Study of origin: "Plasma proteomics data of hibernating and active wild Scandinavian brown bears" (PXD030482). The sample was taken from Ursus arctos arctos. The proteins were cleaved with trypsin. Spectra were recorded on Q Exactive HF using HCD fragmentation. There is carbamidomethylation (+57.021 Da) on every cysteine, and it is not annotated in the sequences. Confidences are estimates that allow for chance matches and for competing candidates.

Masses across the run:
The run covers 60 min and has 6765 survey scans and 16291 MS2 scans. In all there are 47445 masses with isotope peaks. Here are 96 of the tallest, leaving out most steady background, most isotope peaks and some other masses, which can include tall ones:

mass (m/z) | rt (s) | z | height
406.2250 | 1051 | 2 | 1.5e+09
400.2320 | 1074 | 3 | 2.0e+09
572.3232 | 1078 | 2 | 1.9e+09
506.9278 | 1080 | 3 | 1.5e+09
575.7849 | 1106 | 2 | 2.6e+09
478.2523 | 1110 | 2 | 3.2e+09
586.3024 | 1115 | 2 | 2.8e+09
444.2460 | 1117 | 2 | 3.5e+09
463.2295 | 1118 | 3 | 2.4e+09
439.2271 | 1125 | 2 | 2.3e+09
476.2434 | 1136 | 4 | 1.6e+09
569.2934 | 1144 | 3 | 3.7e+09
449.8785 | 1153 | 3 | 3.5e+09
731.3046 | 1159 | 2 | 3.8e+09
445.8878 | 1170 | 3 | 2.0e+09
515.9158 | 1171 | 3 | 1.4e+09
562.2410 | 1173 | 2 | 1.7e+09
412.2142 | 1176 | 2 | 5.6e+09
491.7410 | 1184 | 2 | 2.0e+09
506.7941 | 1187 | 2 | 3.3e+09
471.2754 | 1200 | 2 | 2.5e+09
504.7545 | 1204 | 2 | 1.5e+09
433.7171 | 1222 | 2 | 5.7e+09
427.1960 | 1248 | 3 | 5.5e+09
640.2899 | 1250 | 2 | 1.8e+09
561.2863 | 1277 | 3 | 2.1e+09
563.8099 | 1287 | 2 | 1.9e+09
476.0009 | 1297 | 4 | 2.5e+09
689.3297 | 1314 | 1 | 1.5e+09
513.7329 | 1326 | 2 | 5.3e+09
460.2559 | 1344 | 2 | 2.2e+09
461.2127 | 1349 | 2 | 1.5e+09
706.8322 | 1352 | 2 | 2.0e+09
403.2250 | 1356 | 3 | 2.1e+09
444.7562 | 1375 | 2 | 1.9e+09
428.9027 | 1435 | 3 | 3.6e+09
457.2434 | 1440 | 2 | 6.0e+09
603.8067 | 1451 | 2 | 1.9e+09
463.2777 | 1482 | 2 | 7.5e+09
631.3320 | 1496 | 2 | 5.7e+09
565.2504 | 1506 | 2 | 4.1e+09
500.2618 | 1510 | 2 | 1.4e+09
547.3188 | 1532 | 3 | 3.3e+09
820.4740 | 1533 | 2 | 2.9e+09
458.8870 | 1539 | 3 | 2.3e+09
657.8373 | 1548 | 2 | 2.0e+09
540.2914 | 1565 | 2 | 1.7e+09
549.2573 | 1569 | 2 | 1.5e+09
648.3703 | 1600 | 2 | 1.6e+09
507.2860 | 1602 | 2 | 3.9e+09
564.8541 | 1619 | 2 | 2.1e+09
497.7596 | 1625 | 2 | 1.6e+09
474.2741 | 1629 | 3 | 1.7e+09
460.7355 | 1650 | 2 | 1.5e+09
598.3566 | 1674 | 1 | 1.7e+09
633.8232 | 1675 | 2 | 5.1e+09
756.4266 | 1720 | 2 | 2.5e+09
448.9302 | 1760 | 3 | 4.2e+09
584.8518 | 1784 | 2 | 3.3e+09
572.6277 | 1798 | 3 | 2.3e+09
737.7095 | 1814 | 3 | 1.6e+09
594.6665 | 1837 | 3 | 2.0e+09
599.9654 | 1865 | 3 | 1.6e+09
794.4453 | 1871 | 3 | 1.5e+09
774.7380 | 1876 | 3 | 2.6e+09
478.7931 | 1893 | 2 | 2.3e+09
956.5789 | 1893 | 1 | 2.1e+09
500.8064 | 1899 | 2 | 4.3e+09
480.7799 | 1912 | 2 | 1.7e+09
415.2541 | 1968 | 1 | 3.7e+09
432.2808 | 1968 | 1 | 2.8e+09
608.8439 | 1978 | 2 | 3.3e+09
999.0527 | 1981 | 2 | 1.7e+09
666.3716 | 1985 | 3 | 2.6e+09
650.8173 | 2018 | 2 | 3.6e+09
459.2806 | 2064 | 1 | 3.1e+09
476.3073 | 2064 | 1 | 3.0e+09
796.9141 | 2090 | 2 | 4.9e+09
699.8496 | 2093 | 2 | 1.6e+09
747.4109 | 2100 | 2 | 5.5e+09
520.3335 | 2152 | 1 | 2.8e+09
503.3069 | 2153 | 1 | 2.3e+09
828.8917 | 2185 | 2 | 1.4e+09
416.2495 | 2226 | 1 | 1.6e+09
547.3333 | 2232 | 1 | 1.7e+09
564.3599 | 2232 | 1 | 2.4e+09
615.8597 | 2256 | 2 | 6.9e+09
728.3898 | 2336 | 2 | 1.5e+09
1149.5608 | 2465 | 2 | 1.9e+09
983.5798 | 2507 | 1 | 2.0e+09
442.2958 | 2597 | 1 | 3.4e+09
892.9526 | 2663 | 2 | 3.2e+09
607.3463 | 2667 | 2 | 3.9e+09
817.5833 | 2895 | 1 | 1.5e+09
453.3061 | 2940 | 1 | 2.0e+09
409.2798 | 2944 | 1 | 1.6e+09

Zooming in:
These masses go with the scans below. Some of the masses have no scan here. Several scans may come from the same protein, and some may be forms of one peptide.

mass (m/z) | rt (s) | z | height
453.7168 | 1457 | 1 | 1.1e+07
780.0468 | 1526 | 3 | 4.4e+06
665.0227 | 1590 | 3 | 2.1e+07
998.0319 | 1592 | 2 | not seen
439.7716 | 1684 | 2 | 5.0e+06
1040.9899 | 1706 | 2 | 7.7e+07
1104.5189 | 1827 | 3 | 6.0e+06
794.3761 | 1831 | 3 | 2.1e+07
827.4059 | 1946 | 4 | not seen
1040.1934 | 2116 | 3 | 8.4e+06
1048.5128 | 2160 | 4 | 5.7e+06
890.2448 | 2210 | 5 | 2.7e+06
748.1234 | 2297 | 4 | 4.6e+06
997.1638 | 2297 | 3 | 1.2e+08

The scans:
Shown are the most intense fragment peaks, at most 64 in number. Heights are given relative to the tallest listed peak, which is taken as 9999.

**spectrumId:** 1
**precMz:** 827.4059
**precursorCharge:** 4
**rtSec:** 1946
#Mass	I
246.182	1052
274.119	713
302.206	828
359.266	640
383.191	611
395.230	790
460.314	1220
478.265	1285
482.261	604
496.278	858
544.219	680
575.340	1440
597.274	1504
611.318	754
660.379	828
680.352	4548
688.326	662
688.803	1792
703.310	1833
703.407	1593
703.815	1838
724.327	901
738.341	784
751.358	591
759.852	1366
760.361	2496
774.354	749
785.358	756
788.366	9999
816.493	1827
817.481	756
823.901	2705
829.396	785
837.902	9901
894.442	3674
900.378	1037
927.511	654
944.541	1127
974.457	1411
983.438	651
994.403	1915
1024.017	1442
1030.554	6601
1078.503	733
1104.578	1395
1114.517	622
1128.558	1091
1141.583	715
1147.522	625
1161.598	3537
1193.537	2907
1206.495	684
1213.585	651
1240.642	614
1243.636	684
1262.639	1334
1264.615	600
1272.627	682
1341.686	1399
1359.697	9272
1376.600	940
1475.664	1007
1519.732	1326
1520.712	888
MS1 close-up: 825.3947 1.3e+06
Top hit: KAPDAGGCLHADPDLGVLCPTGCQLQDTLVK
P(correct): 99%
Next best: nothing close
From: Fibrinogen beta chain (FGB, A0A8M1FDK5, Ursus maritimus)
Peak assignments: y2 = 246.18, y3 = 359.27, internal PDLG = 383.19, y4 = 460.31, internal PDLGV = 482.26, internal PTGCQ = 544.22, y5 = 575.34, b12^2+ = 597.27, y12^2+ = 680.35, b14^2+ = 703.31, y6 = 703.41, b14^2+ M+1 = 703.82, y13-H2O^2+ = 751.36, b15^2+ = 759.85, y13^2+ = 760.36, b16^2+ = 788.37, y7 = 816.49, b17-NH3^2+ = 829.40, b17^2+ = 837.90, b18^2+ = 894.44, y8-NH3 = 927.51, y8 = 944.54, b19^2+ = 974.46, b11 = 1078.50, y9 = 1104.58, y10 = 1161.60, b12 = 1193.54, y11 = 1262.64, y12-H2O = 1341.69, y12 = 1359.70, y13 = 1519.73

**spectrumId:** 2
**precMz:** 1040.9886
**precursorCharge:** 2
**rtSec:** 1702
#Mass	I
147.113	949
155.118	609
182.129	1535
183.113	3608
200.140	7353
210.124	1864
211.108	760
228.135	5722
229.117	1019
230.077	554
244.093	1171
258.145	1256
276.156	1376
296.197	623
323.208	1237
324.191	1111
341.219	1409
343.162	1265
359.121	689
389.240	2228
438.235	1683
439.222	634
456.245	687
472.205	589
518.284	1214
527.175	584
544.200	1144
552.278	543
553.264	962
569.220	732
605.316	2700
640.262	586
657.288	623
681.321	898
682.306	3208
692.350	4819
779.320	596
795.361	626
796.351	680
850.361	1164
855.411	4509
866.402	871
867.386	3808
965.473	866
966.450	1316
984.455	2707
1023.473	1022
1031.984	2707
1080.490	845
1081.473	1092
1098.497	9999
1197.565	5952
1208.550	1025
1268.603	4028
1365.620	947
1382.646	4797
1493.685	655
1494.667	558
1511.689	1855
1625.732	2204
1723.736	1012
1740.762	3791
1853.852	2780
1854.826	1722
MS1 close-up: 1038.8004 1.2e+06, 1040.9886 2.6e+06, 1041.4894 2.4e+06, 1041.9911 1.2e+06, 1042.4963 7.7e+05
Top hit: QVIDNENAVNEYSSELEK
P(correct): 99%
Next best: nothing close
From: Fibrinogen beta chain (FGB, A0A8M1FDK5, Ursus maritimus)
Peak assignments: y1 = 147.11, a2 = 200.14, b2-H2O = 210.12, b2-NH3 = 211.11, b2 = 228.14, internal ID = 229.12, internal DN = 230.08, internal NE = 244.09, y2-H2O = 258.15, y2 = 276.16, b3-H2O = 323.21, b3-NH3 = 324.19, b3 = 341.22, internal IDN = 343.16, internal DNE = 359.12, y3 = 389.24, b4-H2O = 438.24, b4-NH3 = 439.22, b4 = 456.25, internal IDNE = 472.21, y4 = 518.28, b5-H2O = 552.28, b5-NH3 = 553.26, y5 = 605.32, b6-H2O = 681.32, b6-NH3 = 682.31, y6 = 692.35, b7-H2O = 795.36, b7-NH3 = 796.35, y7 = 855.41, b8-H2O = 866.40, b8-NH3 = 867.39, b9-H2O = 965.47, b9-NH3 = 966.45, y8 = 984.46, precursor-H2O^2+ = 1031.98, b10-NH3 = 1080.49, y9-NH3 = 1081.47, y9 = 1098.50, y10 = 1197.57, b11-H2O = 1208.55, y11 = 1268.60, y12-NH3 = 1365.62, y12 = 1382.65, y13-H2O = 1493.69, y13-NH3 = 1494.67, y13 = 1511.69, y14 = 1625.73, y15-NH3 = 1723.74, y15 = 1740.76, y16 = 1853.85

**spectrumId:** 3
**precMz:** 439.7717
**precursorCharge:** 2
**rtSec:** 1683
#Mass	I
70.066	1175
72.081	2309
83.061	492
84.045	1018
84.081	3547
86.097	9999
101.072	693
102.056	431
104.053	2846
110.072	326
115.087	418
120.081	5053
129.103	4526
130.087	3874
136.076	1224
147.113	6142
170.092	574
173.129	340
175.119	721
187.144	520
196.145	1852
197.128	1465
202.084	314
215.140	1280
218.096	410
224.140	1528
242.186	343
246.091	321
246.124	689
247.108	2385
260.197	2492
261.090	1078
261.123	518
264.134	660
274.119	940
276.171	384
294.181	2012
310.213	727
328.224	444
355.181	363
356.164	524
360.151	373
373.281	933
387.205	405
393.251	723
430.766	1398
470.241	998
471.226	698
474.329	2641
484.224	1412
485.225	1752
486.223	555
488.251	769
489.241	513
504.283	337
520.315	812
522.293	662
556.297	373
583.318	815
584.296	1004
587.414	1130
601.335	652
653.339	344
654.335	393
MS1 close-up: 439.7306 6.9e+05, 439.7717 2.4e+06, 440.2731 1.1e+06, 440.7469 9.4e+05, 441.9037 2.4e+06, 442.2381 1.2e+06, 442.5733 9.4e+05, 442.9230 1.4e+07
Top hit: QYITLLK
P(correct): 99%
Next best: nothing close
From: Fibrinogen beta chain (FGB, A0A8M1FDK5, Ursus maritimus)
Peak assignments: immonium Q-NH3 = 84.05, immonium K-NH3 = 84.08, immonium L/I = 86.10, a1 = 101.07, y1-H2O = 129.10, y1-NH3 = 130.09, immonium Y = 136.08, y1 = 147.11, y2-H2O = 242.19, y2 = 260.20, a2 = 264.13, b2-H2O = 274.12, internal ITL-H2O = 310.21, internal ITL = 328.22, y3 = 373.28, b3-H2O = 387.21, precursor-H2O^2+ = 430.77, y4 = 474.33, b4-H2O = 488.25, y5 = 587.41, b5-H2O = 601.34

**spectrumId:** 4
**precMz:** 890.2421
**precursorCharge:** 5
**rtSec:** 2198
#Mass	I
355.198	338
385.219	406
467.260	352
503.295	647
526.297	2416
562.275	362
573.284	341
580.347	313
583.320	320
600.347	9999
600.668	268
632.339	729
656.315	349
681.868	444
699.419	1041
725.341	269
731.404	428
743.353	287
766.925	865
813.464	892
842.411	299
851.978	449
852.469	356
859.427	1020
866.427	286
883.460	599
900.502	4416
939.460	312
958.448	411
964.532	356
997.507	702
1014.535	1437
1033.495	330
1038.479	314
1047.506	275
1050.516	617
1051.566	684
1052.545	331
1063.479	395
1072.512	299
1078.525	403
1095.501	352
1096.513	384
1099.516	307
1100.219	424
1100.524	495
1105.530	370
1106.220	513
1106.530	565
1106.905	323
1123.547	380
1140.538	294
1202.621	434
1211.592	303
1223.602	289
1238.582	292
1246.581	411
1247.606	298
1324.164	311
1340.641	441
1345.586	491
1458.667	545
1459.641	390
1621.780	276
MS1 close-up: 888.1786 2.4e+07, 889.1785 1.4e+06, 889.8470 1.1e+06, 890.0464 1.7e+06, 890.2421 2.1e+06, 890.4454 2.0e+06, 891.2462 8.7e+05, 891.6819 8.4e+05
Top hit: QKQVIDN[Deamidated]ENAVNEYSSELEKHQLYIEETVNSNVPTNLR as its M+1 isotope
P(correct): 30%
Next best: QKQVIDNEN[Deamidated]AVNEYSSELEKHQLYIEETVNSNVPTNLR as its M+1 isotope, 20%; QKQVIDNENAVN[Deamidated]EYSSELEKHQLYIEETVNSNVPTNLR as its M+1 isotope, 5%
From: Fibrinogen beta chain (FGB, A0A8M1FDK5, Ursus maritimus), if the peptide is right
Peak assignments, assuming the first: b3 = 385.22, b4-NH3 = 467.26, y4 = 503.30, b10-H2O^2+ = 562.28, b5-NH3 = 580.35, y5-NH3 = 583.32, y5 = 600.35, y6 = 699.42, y7 = 813.46, y15-NH3^2+ = 866.43, y8-NH3 = 883.46, y8 = 900.50, b8-NH3 = 939.46, y9-NH3 = 997.51, y9 = 1014.54, b19^2+ = 1096.51, b10-H2O = 1123.55, b11-NH3 = 1223.60, b23-H2O^2+ = 1340.64

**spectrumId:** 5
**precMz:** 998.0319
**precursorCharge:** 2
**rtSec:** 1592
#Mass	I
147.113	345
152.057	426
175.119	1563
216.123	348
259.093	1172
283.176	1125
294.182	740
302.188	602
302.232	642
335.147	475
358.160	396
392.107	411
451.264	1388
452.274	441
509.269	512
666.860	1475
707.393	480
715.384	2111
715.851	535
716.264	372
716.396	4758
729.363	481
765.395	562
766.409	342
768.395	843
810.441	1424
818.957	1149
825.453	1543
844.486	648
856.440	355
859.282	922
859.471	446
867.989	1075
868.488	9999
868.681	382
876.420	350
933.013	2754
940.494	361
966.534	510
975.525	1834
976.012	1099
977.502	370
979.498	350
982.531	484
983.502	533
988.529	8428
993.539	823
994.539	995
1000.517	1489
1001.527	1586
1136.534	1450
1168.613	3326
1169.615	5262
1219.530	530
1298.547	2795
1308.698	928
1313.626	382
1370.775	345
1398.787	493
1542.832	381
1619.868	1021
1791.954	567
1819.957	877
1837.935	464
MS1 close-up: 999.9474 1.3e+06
Top hit: EEVPTLRPAPPPISGGGYR as its M+2 isotope
P(correct): 75%
Next best: nothing close
From: Fibrinogen beta chain (FGB, A0A8M1FDK5, Ursus maritimus), if the peptide is right
Peak assignments: y1 = 175.12, b2 = 259.09, b3 = 358.16, internal PPISGG = 509.27, b7 = 825.45, y17-NH3^2+ = 859.47, y17^2+ = 867.99, y17^2+ M+1 = 868.49, b9-H2O = 975.53, y10-NH3 = 983.50, b9 = 993.54, b9 M+1 = 994.54, y10 = 1000.52, y10 M+1 = 1001.53, y12 = 1168.61, y12 M+1 = 1169.62

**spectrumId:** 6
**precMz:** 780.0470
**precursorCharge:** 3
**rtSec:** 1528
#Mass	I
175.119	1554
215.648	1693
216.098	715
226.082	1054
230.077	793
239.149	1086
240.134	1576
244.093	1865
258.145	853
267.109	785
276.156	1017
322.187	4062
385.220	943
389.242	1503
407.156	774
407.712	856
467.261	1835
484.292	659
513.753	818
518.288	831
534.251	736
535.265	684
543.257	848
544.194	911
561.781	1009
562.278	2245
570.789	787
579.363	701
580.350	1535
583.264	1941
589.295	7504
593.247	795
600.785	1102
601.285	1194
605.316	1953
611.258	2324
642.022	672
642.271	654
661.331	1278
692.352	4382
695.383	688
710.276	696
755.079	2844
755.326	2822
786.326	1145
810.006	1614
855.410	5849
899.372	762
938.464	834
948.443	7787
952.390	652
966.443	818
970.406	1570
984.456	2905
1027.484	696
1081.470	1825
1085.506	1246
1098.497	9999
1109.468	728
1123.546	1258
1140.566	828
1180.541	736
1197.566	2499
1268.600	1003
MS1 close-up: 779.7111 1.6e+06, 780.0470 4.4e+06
Top hit: QKQVIDNENAVNEYSSELEK as its M+1 isotope
P(correct): 99%
Next best: nothing close
From: Fibrinogen beta chain (FGB, A0A8M1FDK5, Ursus maritimus)
Peak assignments: internal NE-CO = 216.10, internal NE-H2O = 226.08, internal DN = 230.08, b2-H2O = 239.15, b2-NH3 = 240.13, internal NE = 244.09, y2-H2O = 258.15, y2 = 276.16, b3 = 385.22, y3 = 389.24, internal NEY = 407.16, b4-NH3 = 467.26, b4 = 484.29, y4 = 518.29, b9^2+ = 535.27, b10-H2O^2+ = 561.78, b10-NH3^2+ = 562.28, b10^2+ = 570.79, b5-H2O = 579.36, b5-NH3 = 580.35, y5 = 605.32, y6 = 692.35, y7 = 855.41, b8-NH3 = 938.46, y8-H2O = 966.44, y8 = 984.46, y9-NH3 = 1081.47, y9 = 1098.50, b10-NH3 = 1123.55, b10 = 1140.57, y10-NH3 = 1180.54, y10 = 1197.57, y11 = 1268.60

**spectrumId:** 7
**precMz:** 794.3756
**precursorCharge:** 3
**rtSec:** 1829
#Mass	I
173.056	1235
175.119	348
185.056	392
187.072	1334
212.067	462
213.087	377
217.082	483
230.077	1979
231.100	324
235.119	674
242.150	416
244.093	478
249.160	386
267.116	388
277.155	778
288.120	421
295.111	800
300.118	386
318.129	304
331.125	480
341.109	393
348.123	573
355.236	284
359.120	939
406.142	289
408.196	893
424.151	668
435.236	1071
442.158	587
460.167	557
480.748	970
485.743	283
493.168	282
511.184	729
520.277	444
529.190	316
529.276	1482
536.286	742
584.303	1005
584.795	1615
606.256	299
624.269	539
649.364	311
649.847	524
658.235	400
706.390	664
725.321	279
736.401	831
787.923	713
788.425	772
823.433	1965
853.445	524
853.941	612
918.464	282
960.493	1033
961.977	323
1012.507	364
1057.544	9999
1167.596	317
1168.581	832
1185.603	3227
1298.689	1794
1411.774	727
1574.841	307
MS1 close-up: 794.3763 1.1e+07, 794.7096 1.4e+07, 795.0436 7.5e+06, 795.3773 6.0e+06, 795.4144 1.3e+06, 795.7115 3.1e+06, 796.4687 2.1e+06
Top hit: N[Deamidated]GGETSEMYLIQPHSSITPYR
P(correct): 98%
Next best: nothing close
From: Fibrinogen beta chain (FGB, A0A8M1FDK5, Ursus maritimus)
Peak assignments: b2 = 173.06, y1 = 175.12, internal GE = 187.07, b3-H2O = 212.07, internal SE = 217.08, b3 = 230.08, internal PH = 235.12, internal IQ = 242.15, internal GGE = 244.09, internal YL-CO = 249.16, internal MY-CO = 267.12, internal YL = 277.16, internal GET = 288.12, internal MY = 295.11, internal ETS-H2O = 300.12, internal ETS = 318.13, a4 = 331.13, b4-H2O = 341.11, internal SEM = 348.12, internal LIQ = 355.24, b4 = 359.12, internal MYL = 408.20, y3 = 435.24, b5-H2O = 442.16, b5 = 460.17, y8^2+ = 480.75, internal SEMY = 511.18, b6-H2O = 529.19, y9^2+ = 529.28, y4 = 536.29, y10-H2O^2+ = 584.30, y10-NH3^2+ = 584.80, y5 = 649.36, y11^2+ = 649.85, b7-H2O = 658.24, y12^2+ = 706.39, y6 = 736.40, y13^2+ = 787.92, y13^2+ M+1 = 788.43, y7 = 823.43, y14^2+ = 853.45, y14^2+ M+1 = 853.94, y8 = 960.49, y9 = 1057.54, y10-H2O = 1167.60, y10-NH3 = 1168.58, y10 = 1185.60, y11 = 1298.69, y12 = 1411.77, y13 = 1574.84

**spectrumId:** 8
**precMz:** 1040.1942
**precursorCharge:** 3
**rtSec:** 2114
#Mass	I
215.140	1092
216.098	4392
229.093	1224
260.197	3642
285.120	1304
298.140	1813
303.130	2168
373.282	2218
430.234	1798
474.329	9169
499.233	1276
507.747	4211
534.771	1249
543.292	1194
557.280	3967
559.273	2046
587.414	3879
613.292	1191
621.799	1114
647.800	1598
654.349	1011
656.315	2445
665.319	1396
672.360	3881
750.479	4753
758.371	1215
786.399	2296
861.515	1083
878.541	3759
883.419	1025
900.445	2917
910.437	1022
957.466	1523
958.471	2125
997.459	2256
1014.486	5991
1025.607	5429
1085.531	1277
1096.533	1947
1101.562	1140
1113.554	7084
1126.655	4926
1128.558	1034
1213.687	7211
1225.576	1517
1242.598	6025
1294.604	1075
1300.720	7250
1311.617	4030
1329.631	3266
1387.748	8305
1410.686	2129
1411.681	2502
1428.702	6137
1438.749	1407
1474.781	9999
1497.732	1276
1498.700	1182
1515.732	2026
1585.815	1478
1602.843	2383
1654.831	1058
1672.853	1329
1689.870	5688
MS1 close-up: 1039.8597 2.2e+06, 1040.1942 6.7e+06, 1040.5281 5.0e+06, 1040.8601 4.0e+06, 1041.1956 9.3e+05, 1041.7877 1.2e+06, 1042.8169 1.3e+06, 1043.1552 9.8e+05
Top hit: KSVDELNNNVESVSQSSSSTFQYITLLK as its M+1 isotope
P(correct): 99%
Next best: nothing close
From: Fibrinogen beta chain (FGB, A0A8M1FDK5, Ursus maritimus)
Peak assignments: internal IT = 215.14, internal SQ = 216.10, internal NN = 229.09, y2 = 260.20, internal SQS-H2O = 285.12, internal SQS = 303.13, y3 = 373.28, b4 = 430.23, y4 = 474.33, b9-NH3^2+ = 499.23, b9^2+ = 507.75, b10^2+ = 557.28, b5 = 559.27, y5 = 587.41, b11-NH3^2+ = 613.29, b11^2+ = 621.80, b6-H2O = 654.35, b12-H2O^2+ = 656.32, b12^2+ = 665.32, b6 = 672.36, y6 = 750.48, b14^2+ = 758.37, b7 = 786.40, y7-NH3 = 861.52, y7 = 878.54, b8-NH3 = 883.42, b8 = 900.45, b9-NH3 = 997.46, b9 = 1014.49, y8 = 1025.61, b10-NH3 = 1096.53, b10 = 1113.55, y9 = 1126.66, y10 = 1213.69, b11-NH3 = 1225.58, b11 = 1242.60, y11 = 1300.72, b12-H2O = 1311.62, b12 = 1329.63, y12 = 1387.75, b13-H2O = 1410.69, b13-NH3 = 1411.68, b13 = 1428.70, y13 = 1474.78, b14-H2O = 1497.73, b14-NH3 = 1498.70, b14 = 1515.73, y14-NH3 = 1585.82, y14 = 1602.84, y15-NH3 = 1672.85, y15 = 1689.87

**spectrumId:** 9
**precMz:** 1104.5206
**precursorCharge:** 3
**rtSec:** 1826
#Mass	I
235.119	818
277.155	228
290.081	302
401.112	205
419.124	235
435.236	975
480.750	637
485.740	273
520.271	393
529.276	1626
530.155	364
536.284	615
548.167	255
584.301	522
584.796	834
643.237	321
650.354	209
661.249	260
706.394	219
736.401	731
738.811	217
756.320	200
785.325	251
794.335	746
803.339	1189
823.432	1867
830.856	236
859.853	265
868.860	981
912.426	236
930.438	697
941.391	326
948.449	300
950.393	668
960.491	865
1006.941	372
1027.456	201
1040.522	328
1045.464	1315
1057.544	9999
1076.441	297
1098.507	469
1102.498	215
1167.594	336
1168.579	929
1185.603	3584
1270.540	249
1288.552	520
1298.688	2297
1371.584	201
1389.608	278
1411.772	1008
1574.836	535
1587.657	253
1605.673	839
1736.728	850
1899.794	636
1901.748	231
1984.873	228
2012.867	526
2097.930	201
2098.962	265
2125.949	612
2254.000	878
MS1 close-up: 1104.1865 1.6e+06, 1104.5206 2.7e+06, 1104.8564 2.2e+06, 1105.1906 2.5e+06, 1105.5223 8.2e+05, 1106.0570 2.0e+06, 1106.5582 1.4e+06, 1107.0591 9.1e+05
Top hit: ECEEIIRN[Deamidated]GGETSEMYLIQPHSSITPYR as its M+1 isotope
P(correct): 90%
Next best: nothing close
From: Fibrinogen beta chain (FGB, A0A8M1FDK5, Ursus maritimus)
Peak assignments: internal PH = 235.12, internal YL = 277.16, b2 = 290.08, b3-H2O = 401.11, b3 = 419.12, y3 = 435.24, y8^2+ = 480.75, y9-H2O^2+ = 520.27, y9^2+ = 529.28, b4-H2O = 530.16, y4 = 536.28, b4 = 548.17, y10-H2O^2+ = 584.30, y10-NH3^2+ = 584.80, b5-H2O = 643.24, b5 = 661.25, y12^2+ = 706.39, y6 = 736.40, b6-H2O = 756.32, b14-H2O^2+ = 794.34, b14^2+ = 803.34, y7 = 823.43, b15-H2O^2+ = 859.85, b15^2+ = 868.86, b7-H2O = 912.43, b7 = 930.44, b16-H2O^2+ = 941.39, b16^2+ = 950.39, y8 = 960.49, b17^2+ = 1006.94, b8-H2O = 1027.46, y9-NH3 = 1040.52, b8 = 1045.46, y9 = 1057.54, precursor-NH3^3+ = 1098.51, y10-H2O = 1167.59, y10-NH3 = 1168.58, y10 = 1185.60, b11-H2O = 1270.54, b11 = 1288.55, y11 = 1298.69, b12-H2O = 1371.58, b12 = 1389.61, y12 = 1411.77, y13 = 1574.84, b14-H2O = 1587.66, b14 = 1605.67, b15 = 1736.73, b16 = 1899.79, a17 = 1984.87, b17 = 2012.87, b18 = 2125.95, b19 = 2254.00

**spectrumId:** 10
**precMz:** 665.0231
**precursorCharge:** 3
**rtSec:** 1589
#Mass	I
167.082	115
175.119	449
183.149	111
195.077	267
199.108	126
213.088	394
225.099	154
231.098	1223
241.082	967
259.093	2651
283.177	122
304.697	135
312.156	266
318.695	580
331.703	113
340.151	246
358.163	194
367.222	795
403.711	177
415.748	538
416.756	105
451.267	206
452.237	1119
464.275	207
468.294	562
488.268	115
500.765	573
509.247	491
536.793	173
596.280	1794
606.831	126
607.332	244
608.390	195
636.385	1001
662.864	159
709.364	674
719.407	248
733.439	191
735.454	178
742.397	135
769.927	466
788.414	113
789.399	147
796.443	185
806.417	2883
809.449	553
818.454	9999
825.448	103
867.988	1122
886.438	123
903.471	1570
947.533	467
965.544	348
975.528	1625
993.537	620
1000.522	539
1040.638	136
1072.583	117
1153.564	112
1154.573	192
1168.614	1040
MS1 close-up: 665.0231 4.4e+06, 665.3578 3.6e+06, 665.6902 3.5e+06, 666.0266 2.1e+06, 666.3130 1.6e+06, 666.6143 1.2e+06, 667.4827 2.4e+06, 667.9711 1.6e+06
Top hit: EEVPTLRPAPPPISGGGYR
P(correct): 99%
Next best: nothing close
From: Fibrinogen beta chain (FGB, A0A8M1FDK5, Ursus maritimus)
Peak assignments: y1 = 175.12, internal PT = 199.11, a2 = 231.10, b2-H2O = 241.08, b2 = 259.09, b3-H2O = 340.15, b3 = 358.16, y8^2+ = 403.71, y9^2+ = 452.24, internal PTLR = 468.29, b9-H2O^2+ = 488.27, y10^2+ = 500.77, y5 = 509.25, b10-H2O^2+ = 536.79, y6 = 596.28, internal PTLRPA = 636.39, y13^2+ = 662.86, y7 = 709.36, y14^2+ = 719.41, y15^2+ = 769.93, y8-H2O = 788.41, y8 = 806.42, y16-H2O^2+ = 809.45, y16^2+ = 818.45, b7 = 825.45, y17^2+ = 867.99, y9-NH3 = 886.44, y9 = 903.47, a9 = 965.54, b9-H2O = 975.53, b9 = 993.54, y10 = 1000.52, b10-H2O = 1072.58, y12 = 1168.61

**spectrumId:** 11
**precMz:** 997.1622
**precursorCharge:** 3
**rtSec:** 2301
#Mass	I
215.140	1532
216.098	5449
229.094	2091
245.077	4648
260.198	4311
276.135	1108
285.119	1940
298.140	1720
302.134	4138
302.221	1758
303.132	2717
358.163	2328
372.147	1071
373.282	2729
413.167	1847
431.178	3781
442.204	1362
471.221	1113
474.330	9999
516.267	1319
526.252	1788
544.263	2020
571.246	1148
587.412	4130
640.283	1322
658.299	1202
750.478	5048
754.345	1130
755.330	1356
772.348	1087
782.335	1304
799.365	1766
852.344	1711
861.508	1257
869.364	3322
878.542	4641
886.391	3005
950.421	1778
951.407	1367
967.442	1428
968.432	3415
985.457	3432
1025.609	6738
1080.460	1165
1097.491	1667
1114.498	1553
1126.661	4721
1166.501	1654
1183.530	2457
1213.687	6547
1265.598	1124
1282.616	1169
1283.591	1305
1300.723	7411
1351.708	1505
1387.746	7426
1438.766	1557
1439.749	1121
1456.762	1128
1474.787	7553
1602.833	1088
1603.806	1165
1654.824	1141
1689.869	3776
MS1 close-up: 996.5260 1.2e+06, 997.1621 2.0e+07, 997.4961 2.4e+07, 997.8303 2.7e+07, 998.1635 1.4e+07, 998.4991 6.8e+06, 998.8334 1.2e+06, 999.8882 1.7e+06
Compared with scan 3, this peptide measures about 2110.94 Da heavier. Shared peaks include scan 3's y2, y3, y4 and y5.
Top hit: SVDELNNNVESVSQSSSSTFQYITLLK
P(correct): 99%
Next best: nothing close
From: Fibrinogen beta chain (FGB, A0A8M1FDK5, Ursus maritimus)
Peak assignments: internal IT = 215.14, internal SQ = 216.10, internal NN = 229.09, internal DE = 245.08, y2 = 260.20, internal FQ = 276.14, internal SQS-H2O = 285.12, b3 = 302.13, internal SQS = 303.13, internal DEL = 358.16, y3 = 373.28, b4-H2O = 413.17, b4 = 431.18, internal NNNV = 442.20, internal ELNN = 471.22, y4 = 474.33, a5 = 516.27, b5-H2O = 526.25, b5 = 544.26, y5 = 587.41, b6 = 658.30, y6 = 750.48, b7-H2O = 754.35, b7-NH3 = 755.33, b7 = 772.35, y7-NH3 = 861.51, b8-NH3 = 869.36, y7 = 878.54, b8 = 886.39, b9-H2O = 967.44, b9-NH3 = 968.43, b9 = 985.46, y8 = 1025.61, b10-NH3 = 1097.49, b10 = 1114.50, y9 = 1126.66, b11-H2O = 1183.53, y10 = 1213.69, b12-NH3 = 1283.59, y11 = 1300.72, y12 = 1387.75, y13-H2O = 1456.76, y13 = 1474.79, y14 = 1602.83, y15 = 1689.87

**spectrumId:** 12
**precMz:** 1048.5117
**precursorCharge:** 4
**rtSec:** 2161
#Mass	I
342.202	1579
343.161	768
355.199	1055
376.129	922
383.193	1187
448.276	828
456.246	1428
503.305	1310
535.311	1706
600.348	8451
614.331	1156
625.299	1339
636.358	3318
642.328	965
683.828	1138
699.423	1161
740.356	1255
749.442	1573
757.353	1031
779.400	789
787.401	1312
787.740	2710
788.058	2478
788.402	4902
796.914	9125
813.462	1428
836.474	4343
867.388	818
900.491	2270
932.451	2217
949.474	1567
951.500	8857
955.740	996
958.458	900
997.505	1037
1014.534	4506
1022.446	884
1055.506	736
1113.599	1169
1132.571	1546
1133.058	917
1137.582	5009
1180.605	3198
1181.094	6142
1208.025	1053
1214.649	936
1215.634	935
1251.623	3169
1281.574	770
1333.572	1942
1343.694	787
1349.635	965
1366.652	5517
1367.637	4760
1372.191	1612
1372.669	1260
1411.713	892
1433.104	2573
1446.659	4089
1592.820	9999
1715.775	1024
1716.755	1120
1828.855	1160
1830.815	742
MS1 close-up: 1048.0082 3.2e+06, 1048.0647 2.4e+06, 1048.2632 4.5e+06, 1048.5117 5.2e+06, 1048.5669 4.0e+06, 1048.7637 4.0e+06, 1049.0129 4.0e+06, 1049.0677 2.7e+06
Top hit: QVIDNEN[Deamidated]AVNEYSSELEKHQLYIEETVNSNVPTNLR as its M+1 isotope
P(correct): 30%
Next best: QVIDNENAVN[Deamidated]EYSSELEKHQLYIEETVNSNVPTNLR as its M+1 isotope, 25%; QVIDN[Deamidated]ENAVNEYSSELEKHQLYIEETVNSNVPTNLR as its M+1 isotope, 20%; Q[Deamidated]VIDNENAVNEYSSELEKHQLYIEETVNSNVPTNLR as its M+1 isotope, 10%
From: Fibrinogen beta chain (FGB, A0A8M1FDK5, Ursus maritimus), if the peptide is right
Peak assignments, assuming the first: b4 = 456.25, y5 = 600.35, y6 = 699.42, y7 = 813.46, b8-H2O = 867.39, y8 = 900.49, y9-NH3 = 997.51, y9 = 1014.53, y10 = 1113.60, y11 = 1214.65, y12 = 1343.69

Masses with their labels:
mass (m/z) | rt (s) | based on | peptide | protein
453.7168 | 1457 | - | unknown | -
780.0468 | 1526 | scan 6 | QKQVIDNENAVNEYSSELEK as its M+1 isotope | FGB
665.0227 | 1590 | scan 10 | EEVPTLRPAPPPISGGGYR | FGB
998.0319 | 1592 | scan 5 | EEVPTLRPAPPPISGGGYR as its M+2 isotope (uncertain) | FGB, if the peptide is right
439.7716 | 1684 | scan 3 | QYITLLK | FGB
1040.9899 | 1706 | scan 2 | QVIDNENAVNEYSSELEK | FGB
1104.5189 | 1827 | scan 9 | ECEEIIRN[Deamidated]GGETSEMYLIQPHSSITPYR as its M+1 isotope | FGB
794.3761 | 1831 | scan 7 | N[Deamidated]GGETSEMYLIQPHSSITPYR | FGB
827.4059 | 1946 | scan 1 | KAPDAGGCLHADPDLGVLCPTGCQLQDTLVK | FGB
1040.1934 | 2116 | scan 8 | KSVDELNNNVESVSQSSSSTFQYITLLK as its M+1 isotope | FGB
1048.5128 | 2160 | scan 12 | QVIDNEN[Deamidated]AVNEYSSELEKHQLYIEETVNSNVPTNLR as its M+1 isotope (only a guess) | FGB, if the peptide is right
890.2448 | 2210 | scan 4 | QKQVIDN[Deamidated]ENAVNEYSSELEKHQLYIEETVNSNVPTNLR as its M+1 isotope (only a guess) | FGB, if the peptide is right
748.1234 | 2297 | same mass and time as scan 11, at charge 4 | SVDELNNNVESVSQSSSSTFQYITLLK | FGB
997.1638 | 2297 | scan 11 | SVDELNNNVESVSQSSSSTFQYITLLK | FGB

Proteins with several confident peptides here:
- Scans 1, 2, 3, 6, 7, 8, 9, 10 and 11: 9 peptides of Fibrinogen beta chain (FGB, A0A8M1FDK5, Ursus maritimus). These scans cover residues 135-153, 169-199, 206-233, 240-259 and 321-348 of its 572 residues. Scans 4, 5 and 12 may belong here too.